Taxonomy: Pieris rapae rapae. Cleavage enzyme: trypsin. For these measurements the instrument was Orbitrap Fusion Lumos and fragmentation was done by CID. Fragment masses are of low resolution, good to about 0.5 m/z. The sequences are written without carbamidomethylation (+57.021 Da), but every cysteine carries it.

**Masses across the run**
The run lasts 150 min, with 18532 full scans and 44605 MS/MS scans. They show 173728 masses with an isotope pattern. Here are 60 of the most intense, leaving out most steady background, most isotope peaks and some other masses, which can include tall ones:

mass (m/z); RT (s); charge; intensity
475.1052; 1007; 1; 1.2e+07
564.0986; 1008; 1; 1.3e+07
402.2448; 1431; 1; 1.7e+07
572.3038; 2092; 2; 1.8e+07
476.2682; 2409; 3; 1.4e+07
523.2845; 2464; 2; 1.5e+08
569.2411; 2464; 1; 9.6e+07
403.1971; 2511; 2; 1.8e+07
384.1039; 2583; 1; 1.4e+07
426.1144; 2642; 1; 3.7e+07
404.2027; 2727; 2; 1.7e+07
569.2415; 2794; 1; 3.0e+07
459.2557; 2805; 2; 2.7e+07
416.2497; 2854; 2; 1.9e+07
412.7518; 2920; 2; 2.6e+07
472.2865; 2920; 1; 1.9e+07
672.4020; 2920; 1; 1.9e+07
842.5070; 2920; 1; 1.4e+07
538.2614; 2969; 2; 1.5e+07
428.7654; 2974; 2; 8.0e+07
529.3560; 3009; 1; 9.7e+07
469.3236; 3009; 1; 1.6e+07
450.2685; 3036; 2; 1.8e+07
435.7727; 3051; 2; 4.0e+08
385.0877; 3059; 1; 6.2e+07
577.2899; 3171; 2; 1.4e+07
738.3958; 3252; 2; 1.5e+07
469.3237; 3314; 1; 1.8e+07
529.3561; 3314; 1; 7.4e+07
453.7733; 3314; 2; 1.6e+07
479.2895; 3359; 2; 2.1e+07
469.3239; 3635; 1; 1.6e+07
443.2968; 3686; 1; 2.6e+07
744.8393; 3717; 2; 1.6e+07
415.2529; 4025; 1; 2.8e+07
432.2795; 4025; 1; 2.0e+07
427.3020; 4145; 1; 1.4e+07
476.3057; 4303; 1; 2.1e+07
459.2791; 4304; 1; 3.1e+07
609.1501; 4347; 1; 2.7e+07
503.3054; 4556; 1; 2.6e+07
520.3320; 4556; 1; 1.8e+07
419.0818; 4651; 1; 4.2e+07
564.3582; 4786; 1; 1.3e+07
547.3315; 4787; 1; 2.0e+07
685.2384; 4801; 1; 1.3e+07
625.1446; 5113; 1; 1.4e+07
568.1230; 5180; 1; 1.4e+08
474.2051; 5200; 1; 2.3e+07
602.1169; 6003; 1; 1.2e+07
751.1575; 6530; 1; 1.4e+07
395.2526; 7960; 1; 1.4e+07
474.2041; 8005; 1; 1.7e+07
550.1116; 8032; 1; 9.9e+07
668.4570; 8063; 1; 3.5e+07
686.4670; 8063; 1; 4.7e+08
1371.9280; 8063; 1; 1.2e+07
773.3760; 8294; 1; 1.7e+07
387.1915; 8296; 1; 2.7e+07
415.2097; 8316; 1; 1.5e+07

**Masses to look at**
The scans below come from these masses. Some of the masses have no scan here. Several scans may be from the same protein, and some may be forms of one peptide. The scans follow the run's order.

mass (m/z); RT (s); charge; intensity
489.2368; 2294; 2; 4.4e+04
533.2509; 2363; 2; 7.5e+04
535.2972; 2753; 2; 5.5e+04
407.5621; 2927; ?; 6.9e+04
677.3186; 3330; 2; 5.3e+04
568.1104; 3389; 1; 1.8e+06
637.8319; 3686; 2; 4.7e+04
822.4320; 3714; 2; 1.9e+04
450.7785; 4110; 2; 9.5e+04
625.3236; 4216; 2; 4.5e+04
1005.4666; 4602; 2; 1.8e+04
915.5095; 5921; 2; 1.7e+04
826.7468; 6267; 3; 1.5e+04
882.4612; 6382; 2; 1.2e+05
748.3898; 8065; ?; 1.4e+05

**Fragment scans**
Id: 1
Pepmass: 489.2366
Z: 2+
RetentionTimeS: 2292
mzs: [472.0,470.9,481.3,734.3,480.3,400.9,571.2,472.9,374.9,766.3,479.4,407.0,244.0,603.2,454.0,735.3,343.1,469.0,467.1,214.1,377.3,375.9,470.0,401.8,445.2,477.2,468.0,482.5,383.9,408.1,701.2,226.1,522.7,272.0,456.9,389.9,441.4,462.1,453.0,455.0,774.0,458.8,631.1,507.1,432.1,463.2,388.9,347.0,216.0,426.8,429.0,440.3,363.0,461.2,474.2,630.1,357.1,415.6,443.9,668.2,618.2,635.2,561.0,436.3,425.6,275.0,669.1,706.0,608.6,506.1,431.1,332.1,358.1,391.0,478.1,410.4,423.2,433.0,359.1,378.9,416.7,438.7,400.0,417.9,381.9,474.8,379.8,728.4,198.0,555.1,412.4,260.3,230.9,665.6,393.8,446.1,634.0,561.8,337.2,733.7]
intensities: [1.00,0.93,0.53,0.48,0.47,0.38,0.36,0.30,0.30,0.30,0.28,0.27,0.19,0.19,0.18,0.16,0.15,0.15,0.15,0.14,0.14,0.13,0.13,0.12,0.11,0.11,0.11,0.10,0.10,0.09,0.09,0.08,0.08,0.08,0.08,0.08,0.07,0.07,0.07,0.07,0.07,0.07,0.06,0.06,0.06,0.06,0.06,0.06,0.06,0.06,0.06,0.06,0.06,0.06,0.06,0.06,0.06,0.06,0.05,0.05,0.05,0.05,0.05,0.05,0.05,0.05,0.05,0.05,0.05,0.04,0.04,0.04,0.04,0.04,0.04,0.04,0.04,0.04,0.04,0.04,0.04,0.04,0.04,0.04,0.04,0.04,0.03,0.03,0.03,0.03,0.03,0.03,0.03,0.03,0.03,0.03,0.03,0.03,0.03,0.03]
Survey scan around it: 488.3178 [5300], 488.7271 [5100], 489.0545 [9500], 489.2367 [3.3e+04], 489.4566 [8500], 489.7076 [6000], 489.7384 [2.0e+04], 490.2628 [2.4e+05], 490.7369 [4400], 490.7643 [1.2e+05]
Best candidate: NEYVEAPR
Chance of being right: 99%
Fragment annotation: 272.0 y2; 343.1 y3; 571.2 y5; 734.3 y6; 244.0 b2; 407.0 b3; 506.1 b4; 635.2 b5; 226.1 b2-H2O; 618.2 b5-NH3; 216.0 a2; 480.3 precursor-H2O 2+; 408.1 b3 M+1; 735.3 y6 M+1

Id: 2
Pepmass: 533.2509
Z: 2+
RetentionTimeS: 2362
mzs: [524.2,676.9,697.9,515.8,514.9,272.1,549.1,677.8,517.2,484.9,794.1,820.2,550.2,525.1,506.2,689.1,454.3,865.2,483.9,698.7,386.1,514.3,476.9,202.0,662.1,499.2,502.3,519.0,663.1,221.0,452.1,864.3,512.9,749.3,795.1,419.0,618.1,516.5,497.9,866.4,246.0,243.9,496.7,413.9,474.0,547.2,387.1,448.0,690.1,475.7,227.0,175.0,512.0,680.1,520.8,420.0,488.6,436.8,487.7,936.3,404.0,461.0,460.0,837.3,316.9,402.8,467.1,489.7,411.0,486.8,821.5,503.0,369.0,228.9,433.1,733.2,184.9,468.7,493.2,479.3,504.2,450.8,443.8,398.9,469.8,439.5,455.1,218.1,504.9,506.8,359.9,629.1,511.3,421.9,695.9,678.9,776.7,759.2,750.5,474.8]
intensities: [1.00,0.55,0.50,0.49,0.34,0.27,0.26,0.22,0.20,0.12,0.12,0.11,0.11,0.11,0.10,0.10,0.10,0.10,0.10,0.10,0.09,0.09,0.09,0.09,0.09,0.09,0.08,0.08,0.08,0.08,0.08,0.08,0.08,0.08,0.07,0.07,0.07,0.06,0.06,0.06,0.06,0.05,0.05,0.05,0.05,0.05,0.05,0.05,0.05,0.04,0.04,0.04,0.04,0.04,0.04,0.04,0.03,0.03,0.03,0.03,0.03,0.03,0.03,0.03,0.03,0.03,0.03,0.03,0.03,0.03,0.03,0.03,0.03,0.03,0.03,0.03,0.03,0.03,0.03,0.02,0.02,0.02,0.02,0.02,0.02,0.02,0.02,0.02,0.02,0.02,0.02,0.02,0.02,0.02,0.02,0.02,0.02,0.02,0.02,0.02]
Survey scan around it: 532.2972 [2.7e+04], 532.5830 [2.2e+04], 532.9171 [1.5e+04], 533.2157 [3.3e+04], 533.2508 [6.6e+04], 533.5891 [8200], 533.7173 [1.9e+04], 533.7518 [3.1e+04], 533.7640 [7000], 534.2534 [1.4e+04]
Best candidate: NSDSLYNPR
Chance of being right: 99%
Fragment annotation: 175.0 y1; 272.1 y2; 386.1 y3; 549.1 y4; 749.3 y6; 864.3 y7; 202.0 b2; 404.0 b4; 517.2 b5; 680.1 b6; 794.1 b7; 184.9 b2-NH3; 662.1 y5 or b6-H2O; 524.2 precursor-H2O 2+; 550.2 y4 M+1; 750.5 y6 M+1; 795.1 b7 M+1

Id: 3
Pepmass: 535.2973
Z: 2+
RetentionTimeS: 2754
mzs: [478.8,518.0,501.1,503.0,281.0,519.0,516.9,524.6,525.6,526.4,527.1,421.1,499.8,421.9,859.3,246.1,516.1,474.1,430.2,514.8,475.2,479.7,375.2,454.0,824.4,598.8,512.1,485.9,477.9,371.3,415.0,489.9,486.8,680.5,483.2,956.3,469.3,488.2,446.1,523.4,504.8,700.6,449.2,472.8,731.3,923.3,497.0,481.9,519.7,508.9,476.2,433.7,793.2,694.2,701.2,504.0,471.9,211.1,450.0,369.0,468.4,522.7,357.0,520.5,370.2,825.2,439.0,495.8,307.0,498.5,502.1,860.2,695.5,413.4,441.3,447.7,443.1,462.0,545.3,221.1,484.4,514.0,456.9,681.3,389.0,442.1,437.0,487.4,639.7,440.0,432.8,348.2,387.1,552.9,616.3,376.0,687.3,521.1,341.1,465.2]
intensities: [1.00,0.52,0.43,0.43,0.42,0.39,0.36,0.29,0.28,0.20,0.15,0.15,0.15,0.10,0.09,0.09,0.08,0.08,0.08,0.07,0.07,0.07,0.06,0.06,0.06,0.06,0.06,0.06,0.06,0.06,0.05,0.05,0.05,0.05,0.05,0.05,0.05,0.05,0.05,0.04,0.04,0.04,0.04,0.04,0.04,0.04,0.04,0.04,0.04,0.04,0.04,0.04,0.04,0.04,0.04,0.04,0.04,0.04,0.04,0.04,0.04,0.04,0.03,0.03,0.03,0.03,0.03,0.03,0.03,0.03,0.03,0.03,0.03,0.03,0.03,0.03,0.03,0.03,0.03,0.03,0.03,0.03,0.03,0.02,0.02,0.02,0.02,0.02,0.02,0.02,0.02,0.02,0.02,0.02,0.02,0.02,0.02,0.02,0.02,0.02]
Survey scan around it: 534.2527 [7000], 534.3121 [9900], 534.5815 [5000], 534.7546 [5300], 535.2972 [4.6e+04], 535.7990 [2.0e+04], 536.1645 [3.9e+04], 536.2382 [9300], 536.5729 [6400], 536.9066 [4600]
Best candidate: LPQDAAVEVK
Chance of being right: 99%
Fragment annotation: 246.1 y2; 375.2 y3; 474.1 y4; 545.3 y5; 616.3 y6; 731.3 y7; 859.3 y8; 478.8 y9 2+; 211.1 b2; 824.4 b8; 421.1 y8-H2O 2+; 376.0 y3 M+1; 825.2 b8 M+1; 860.2 y8 M+1

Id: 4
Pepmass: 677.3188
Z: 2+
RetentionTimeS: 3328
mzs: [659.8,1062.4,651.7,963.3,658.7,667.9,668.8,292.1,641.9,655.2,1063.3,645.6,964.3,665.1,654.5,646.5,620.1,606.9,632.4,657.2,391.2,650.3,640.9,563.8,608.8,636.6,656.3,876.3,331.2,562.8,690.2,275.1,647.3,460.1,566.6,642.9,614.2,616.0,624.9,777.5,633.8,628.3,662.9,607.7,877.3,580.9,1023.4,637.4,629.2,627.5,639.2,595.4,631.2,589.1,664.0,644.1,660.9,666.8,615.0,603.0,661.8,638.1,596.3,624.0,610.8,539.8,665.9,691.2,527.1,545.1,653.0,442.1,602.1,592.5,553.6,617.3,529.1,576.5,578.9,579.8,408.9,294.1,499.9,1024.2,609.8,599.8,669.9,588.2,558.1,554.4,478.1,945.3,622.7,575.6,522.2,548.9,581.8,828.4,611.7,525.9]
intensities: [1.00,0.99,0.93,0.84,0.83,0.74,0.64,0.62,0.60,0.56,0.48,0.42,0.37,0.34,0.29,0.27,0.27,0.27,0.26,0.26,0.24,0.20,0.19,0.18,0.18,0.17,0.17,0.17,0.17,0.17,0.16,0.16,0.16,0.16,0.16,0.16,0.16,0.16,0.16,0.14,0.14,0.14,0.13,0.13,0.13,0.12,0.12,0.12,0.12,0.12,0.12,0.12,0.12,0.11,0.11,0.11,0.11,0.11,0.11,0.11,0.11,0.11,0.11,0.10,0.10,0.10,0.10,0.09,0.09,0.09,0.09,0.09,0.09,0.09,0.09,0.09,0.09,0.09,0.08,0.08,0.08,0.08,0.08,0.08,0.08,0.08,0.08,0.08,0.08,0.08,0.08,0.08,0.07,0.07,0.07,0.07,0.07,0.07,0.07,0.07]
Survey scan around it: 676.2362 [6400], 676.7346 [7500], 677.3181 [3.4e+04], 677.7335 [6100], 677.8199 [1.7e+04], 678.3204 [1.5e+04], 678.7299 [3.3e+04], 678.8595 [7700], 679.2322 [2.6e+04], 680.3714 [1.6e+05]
Best candidate: YQVSWTEEPSK
Chance of being right: 99%
Fragment annotation: 331.2 y3; 589.1 y5; 690.2 y6; 963.3 y8; 1062.4 y9; 292.1 b2; 391.2 b3; 478.1 b4; 1023.4 b8; 945.3 y8-H2O; 275.1 b2-NH3; 460.1 y4 or b4-H2O; 876.3 y7 or b7-H2O; 667.9 precursor-H2O 2+; 691.2 y6 M+1; 964.3 y8 M+1; 1024.2 b8 M+1; 1063.3 y9 M+1

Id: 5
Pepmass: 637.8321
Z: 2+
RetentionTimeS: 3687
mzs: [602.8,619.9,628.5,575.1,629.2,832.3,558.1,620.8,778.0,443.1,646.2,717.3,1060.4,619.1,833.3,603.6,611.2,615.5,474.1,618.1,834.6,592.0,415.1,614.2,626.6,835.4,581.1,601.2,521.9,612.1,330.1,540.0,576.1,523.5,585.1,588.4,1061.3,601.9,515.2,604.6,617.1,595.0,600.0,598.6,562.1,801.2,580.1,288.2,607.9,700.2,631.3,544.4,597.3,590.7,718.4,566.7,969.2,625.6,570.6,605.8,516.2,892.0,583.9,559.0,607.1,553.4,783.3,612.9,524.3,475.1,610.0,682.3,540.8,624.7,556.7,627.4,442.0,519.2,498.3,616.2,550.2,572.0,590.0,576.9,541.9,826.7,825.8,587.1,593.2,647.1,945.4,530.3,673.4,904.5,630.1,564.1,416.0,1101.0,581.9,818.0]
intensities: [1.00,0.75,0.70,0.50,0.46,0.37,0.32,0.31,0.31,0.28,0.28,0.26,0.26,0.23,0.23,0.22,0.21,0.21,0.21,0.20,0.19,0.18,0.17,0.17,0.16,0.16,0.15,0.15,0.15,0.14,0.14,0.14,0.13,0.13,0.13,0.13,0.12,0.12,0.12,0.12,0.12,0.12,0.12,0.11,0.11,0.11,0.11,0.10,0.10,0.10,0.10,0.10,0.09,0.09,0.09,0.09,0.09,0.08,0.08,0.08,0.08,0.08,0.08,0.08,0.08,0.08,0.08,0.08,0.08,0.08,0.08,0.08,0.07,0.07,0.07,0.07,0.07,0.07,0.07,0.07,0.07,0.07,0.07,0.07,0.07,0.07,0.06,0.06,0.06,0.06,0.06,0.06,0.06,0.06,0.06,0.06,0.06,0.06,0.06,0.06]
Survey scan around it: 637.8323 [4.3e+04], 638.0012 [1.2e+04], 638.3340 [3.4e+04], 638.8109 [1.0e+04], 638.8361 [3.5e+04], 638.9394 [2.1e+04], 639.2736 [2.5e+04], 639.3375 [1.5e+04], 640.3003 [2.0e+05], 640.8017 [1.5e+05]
Best candidate: LTDLDAATGELR
Chance of being right: 99%
Fragment annotation: 288.2 y2; 474.1 y4; 575.1 y5; 646.2 y6; 717.3 y7; 832.3 y8; 945.4 y9; 1060.4 y10; 330.1 b3; 443.1 b4; 558.1 b5; 700.2 b7; 801.2 b8; 611.2 b6-H2O; 682.3 b7-H2O; 783.3 b8-H2O; 415.1 a4; 530.3 a5; 628.5 precursor-H2O 2+; 475.1 y4 M+1; 559.0 b5 M+1; 576.1 y5 M+1; 647.1 y6 M+1; 718.4 y7 M+1; 833.3 y8 M+1; 1061.3 y10 M+1

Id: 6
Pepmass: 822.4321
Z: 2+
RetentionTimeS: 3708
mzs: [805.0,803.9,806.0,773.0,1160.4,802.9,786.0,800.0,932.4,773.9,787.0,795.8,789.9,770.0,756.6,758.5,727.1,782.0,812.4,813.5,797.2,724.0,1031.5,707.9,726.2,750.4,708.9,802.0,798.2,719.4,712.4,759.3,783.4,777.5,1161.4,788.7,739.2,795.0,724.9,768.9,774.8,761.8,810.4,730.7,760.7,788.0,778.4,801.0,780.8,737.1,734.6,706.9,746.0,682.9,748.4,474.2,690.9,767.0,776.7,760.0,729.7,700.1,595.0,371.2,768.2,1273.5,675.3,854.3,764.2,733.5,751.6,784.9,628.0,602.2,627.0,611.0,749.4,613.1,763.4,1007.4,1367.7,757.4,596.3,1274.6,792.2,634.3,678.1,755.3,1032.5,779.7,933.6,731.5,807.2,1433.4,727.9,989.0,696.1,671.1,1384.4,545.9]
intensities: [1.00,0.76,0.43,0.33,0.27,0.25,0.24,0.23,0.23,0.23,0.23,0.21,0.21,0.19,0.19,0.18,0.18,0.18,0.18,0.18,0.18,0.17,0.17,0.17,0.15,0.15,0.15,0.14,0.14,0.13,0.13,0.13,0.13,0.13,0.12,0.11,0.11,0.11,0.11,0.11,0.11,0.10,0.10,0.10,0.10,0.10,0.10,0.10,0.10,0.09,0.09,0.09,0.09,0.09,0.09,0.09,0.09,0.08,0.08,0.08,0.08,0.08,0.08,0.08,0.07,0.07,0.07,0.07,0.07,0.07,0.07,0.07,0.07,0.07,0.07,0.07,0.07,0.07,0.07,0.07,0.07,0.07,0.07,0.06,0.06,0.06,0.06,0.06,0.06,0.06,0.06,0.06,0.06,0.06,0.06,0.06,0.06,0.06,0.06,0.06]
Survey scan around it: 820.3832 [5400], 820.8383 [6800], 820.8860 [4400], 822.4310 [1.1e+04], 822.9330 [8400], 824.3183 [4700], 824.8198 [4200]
Best candidate: NAGQIEVTNDGATILK
Chance of being right: 90%
Fragment annotation: 474.2 y4; 602.2 y6; 932.4 y9; 1031.5 y10; 1160.4 y11; 371.2 b4; 613.1 b6; 712.4 b7; 596.3 b6-NH3; 1367.7 b14-NH3; 933.6 y9 M+1; 1032.5 y10 M+1; 1161.4 y11 M+1

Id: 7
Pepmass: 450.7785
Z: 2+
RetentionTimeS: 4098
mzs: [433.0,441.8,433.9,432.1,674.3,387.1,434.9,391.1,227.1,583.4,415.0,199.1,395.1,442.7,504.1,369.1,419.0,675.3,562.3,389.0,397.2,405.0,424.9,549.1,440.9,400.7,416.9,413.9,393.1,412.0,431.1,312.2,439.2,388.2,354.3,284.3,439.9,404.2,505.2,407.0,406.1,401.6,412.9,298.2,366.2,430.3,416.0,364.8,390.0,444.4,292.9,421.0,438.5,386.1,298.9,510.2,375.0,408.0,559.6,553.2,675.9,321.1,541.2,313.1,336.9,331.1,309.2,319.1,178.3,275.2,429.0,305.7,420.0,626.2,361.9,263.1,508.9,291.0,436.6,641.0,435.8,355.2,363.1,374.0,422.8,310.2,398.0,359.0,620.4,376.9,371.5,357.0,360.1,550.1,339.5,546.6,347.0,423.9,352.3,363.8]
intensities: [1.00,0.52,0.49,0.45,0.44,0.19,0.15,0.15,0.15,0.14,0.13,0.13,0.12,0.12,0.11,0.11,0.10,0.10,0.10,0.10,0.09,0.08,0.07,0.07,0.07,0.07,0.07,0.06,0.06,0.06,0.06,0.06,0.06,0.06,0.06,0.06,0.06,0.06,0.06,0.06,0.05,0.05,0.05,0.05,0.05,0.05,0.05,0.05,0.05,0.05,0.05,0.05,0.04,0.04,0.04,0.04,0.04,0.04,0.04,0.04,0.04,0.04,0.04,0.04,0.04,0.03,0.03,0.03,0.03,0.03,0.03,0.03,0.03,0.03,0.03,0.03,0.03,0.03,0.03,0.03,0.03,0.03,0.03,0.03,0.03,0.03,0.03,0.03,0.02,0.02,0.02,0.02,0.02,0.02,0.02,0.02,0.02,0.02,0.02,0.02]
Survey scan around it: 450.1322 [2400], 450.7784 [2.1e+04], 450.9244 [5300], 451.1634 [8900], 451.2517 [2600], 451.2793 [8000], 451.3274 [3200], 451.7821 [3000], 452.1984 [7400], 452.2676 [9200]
Best candidate: ILGLLESR
Chance of being right: 85%
Fragment annotation: 391.1 y3; 504.1 y4; 674.3 y6; 227.1 b2; 397.2 b4; 199.1 a2; 441.8 precursor-H2O 2+; 398.0 b4 M+1; 675.3 y6 M+1

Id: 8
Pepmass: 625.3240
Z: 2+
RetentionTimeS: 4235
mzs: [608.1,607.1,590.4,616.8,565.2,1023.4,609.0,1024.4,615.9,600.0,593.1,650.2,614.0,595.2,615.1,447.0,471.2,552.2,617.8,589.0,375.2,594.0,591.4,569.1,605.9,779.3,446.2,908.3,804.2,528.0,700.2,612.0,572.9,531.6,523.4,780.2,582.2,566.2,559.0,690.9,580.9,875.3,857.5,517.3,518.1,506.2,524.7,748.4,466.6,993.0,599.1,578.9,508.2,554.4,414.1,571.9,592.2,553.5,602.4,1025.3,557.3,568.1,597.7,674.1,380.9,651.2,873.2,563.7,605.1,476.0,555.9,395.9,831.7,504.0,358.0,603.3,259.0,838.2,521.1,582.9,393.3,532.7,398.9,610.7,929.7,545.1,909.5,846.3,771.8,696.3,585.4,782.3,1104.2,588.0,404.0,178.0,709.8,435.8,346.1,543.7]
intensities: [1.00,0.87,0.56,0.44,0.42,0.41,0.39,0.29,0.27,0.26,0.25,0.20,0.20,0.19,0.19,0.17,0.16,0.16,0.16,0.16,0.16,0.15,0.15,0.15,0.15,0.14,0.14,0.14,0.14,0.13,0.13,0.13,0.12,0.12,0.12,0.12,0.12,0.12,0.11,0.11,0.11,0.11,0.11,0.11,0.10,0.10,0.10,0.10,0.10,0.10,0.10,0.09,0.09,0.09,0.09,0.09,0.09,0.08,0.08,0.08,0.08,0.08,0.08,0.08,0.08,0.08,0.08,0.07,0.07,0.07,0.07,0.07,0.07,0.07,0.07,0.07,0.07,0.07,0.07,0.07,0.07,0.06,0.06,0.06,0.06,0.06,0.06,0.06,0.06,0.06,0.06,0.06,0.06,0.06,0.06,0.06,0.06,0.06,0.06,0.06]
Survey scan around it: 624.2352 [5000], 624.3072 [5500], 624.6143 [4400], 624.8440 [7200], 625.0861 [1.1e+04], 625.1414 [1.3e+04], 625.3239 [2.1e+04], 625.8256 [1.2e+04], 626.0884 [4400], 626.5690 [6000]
Best candidate: ILDEEGFASLR
Chance of being right: 99%
Fragment annotation: 375.2 y3; 446.2 y4; 593.1 y5; 650.2 y6; 779.3 y7; 908.3 y8; 1023.4 y9; 471.2 b4; 804.2 b7; 875.3 b8; 358.0 y3-NH3; 582.2 b5-H2O; 651.2 y6 M+1; 909.5 y8 M+1; 1024.4 y9 M+1

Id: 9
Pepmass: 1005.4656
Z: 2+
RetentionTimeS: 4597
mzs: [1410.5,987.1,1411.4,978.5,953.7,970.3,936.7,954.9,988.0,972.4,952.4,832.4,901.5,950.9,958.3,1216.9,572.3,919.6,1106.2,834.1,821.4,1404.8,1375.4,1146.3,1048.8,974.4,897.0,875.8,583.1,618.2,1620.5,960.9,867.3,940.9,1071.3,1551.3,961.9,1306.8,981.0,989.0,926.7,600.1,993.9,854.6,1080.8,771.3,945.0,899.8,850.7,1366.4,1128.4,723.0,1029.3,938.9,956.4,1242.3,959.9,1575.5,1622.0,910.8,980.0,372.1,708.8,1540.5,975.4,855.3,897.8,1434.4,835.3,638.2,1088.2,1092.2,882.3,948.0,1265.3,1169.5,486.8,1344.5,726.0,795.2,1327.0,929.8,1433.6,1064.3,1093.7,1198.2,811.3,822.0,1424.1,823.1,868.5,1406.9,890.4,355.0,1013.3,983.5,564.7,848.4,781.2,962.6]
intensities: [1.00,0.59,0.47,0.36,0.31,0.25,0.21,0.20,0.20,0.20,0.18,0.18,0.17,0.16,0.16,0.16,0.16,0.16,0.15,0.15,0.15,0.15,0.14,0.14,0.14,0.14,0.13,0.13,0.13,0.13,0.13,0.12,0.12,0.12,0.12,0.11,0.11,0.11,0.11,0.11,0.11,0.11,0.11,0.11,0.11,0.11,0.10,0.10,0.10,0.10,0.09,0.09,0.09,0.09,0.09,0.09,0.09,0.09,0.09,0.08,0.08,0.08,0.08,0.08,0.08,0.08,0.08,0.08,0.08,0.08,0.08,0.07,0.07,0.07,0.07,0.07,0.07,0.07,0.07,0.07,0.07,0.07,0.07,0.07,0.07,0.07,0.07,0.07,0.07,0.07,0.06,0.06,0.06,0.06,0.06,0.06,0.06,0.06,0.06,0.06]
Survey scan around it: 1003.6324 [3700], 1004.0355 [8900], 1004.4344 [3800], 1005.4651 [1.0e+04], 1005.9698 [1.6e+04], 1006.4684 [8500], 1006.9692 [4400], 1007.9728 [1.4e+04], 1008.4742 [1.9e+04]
Best candidate: CDNPLPANYALYAEVDGK
Chance of being right: 25%
Fragment annotation: 618.2 y6; 1128.4 y10; 564.7 y10 2+; 1410.5 y13; 600.1 b5; 882.3 b8; 372.1 b3-H2O; 583.1 b5-NH3; 572.3 a5; 1411.4 y13 M+1

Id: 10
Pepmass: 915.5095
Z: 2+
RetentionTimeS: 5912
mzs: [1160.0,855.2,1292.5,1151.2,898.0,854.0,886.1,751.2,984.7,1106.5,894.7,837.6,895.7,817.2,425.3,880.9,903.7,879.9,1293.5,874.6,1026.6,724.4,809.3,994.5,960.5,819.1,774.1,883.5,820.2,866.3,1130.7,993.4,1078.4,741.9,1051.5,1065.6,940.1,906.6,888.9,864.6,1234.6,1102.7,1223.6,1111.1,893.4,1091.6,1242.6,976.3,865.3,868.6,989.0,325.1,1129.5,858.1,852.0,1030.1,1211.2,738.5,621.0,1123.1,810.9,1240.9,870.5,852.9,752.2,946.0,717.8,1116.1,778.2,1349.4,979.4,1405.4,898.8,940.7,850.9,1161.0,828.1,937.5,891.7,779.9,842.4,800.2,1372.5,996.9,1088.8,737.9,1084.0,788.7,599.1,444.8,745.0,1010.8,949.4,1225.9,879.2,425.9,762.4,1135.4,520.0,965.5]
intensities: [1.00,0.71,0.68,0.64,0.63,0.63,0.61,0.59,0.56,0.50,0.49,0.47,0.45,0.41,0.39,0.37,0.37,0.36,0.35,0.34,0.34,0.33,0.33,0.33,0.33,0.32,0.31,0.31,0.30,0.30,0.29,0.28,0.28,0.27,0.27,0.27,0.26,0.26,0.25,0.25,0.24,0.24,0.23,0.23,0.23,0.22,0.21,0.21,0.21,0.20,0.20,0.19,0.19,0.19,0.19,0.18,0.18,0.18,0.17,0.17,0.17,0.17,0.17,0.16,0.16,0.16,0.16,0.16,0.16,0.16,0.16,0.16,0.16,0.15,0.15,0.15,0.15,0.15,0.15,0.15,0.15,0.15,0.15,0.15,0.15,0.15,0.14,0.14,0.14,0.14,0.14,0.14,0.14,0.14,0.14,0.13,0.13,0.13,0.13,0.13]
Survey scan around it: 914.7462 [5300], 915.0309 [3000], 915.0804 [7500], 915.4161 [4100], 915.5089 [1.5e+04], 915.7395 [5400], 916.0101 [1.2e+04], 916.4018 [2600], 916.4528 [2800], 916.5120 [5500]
Best candidate: TPLIIWLQGGPGYSSLK
Chance of being right: 90%
Fragment annotation: 751.2 y7; 993.4 y10; 1106.5 y11; 1292.5 y12; 425.3 b4; 724.4 b6; 837.6 b7; 965.5 b8; 865.3 y9 or y16 2+; 906.6 precursor-H2O 2+; 752.2 y7 M+1; 1293.5 y12 M+1

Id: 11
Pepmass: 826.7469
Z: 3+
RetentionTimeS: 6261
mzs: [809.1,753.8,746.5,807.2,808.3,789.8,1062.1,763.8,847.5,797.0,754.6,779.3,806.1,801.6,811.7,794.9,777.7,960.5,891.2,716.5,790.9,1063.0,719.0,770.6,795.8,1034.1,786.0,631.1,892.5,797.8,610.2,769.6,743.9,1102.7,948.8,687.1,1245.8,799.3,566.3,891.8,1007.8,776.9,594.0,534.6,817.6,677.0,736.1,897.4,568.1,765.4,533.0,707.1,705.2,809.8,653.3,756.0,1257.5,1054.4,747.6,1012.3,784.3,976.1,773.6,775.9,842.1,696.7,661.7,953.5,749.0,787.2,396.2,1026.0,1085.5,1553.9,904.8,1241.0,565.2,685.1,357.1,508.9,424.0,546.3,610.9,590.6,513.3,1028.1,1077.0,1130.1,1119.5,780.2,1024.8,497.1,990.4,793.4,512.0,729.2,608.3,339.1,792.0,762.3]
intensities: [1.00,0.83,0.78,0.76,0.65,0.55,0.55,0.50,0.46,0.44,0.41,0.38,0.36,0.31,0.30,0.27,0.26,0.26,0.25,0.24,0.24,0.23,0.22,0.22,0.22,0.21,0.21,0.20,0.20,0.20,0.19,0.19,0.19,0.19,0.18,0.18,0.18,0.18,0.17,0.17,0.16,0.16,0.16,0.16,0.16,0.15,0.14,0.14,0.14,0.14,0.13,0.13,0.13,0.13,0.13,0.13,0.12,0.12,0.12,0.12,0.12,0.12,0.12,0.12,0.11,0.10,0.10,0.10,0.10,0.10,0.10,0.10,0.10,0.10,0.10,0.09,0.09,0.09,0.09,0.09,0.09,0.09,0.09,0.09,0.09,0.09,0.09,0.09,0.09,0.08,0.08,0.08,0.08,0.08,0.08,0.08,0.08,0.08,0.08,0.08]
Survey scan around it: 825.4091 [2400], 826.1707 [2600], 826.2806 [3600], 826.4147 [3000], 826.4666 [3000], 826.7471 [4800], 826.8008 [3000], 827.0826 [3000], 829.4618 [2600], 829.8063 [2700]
Best candidate: GIAIGNGLIDPLSMLHYTEFCR picked at isotope +1
Chance of being right: 30%
Fragment annotation: 1012.3 y7; 729.2 y11 2+; 1553.9 y12; 777.7 y12 2+; 1062.1 y18 2+; 746.5 y19 3+; 568.1 b12 2+; 677.0 b14 2+; 566.3 b7-NH3

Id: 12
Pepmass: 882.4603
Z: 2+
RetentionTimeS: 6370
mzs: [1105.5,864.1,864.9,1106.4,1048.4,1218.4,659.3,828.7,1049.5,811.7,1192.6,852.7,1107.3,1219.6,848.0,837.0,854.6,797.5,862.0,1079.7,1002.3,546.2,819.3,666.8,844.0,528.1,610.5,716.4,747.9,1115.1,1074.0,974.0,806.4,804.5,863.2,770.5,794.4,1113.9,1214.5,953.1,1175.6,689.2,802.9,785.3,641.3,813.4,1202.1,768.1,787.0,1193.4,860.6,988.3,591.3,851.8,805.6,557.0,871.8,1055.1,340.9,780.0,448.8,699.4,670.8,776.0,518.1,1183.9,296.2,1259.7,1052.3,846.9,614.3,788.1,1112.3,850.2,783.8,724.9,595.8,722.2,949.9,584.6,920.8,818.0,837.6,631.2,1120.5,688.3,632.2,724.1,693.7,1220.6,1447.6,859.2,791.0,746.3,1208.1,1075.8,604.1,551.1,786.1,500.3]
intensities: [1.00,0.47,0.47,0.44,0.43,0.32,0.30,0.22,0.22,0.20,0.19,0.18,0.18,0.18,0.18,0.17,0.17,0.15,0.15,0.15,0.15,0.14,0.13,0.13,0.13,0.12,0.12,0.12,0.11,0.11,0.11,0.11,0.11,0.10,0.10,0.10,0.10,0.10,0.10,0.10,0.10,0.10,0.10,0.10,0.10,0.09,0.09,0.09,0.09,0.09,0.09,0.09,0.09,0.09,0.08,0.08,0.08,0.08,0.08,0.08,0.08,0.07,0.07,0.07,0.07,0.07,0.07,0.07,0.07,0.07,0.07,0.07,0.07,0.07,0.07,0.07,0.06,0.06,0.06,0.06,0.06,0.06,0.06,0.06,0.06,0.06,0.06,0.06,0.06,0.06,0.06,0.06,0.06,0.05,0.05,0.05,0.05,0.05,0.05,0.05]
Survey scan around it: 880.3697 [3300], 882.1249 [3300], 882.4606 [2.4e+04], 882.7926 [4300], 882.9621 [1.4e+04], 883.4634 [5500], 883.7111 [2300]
Best candidate: GLFDIIGPFDVGTGEVK
Chance of being right: 90%
Fragment annotation: 689.2 y7; 1048.4 y10; 1105.5 y11; 1218.4 y12; 797.5 y15 2+; 546.2 b5; 659.3 b6; 716.4 b7; 813.4 b8; 528.1 b5-H2O; 641.3 b6-H2O; 518.1 a5; 631.2 a6; 688.3 a7; 785.3 a8; 1049.5 y10 M+1; 1106.4 y11 M+1

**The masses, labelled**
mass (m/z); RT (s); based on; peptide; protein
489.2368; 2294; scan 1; NEYVEAPR; Carboxypeptidase (A0A220K8I1)
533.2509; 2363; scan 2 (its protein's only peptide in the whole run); NSDSLYNPR; Uncharacterized protein (A0A821Y716) (rests on one peptide)
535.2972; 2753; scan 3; LPQDAAVEVK; Uncharacterized protein (A0A9P0TFP5)
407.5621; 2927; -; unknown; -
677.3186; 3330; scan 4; YQVSWTEEPSK; Translocon-associated protein subunit delta (A0A9P0TLF3)
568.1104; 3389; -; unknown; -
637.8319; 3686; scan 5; LTDLDAATGELR; Uncharacterized protein (A0A9P0TFP5)
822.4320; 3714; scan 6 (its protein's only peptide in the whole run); NAGQIEVTNDGATILK; T-complex protein 1 subunit beta (A0A9P0XG64) (rests on one peptide)
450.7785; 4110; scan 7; ILGLLESR; a variant or close relative of Carboxypeptidase (A0A220K8I1)
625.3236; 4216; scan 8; ILDEEGFASLR; Translocon-associated protein subunit delta (A0A9P0TLF3)
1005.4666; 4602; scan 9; CDNPLPANYALYAEVDGK (only a guess); Translocon-associated protein subunit delta (A0A9P0TLF3), if the peptide is right
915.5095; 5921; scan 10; TPLIIWLQGGPGYSSLK; Carboxypeptidase (A0A220K8I1)
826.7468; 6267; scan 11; GIAIGNGLIDPLSMLHYTEFCR picked at isotope +1 (only a guess); Carboxypeptidase (A0A220K8I1), if the peptide is right
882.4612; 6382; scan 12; GLFDIIGPFDVGTGEVK; Carboxypeptidase (A0A220K8I1)
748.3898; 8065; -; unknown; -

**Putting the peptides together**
- Scans 1, 7, 10 and 12: 4 peptides of Carboxypeptidase (A0A220K8I1, Pieris rapae) or of its close relatives. Scan 11 may belong here too.
- Scans 3 and 5: 2 peptides of Uncharacterized protein (PIBRA_LOCUS7435, A0A9P0TFP5, Pieris brassicae). These scans cover residues 196-207 and 450-459 of its 1576 residues.
- Scans 4 and 8: 2 peptides of Translocon-associated protein subunit delta (PIBRA_LOCUS10580, A0A9P0TLF3, Pieris brassicae). These scans cover residues 82-92 and 102-112 of its 168 residues. Scan 9 may belong here too.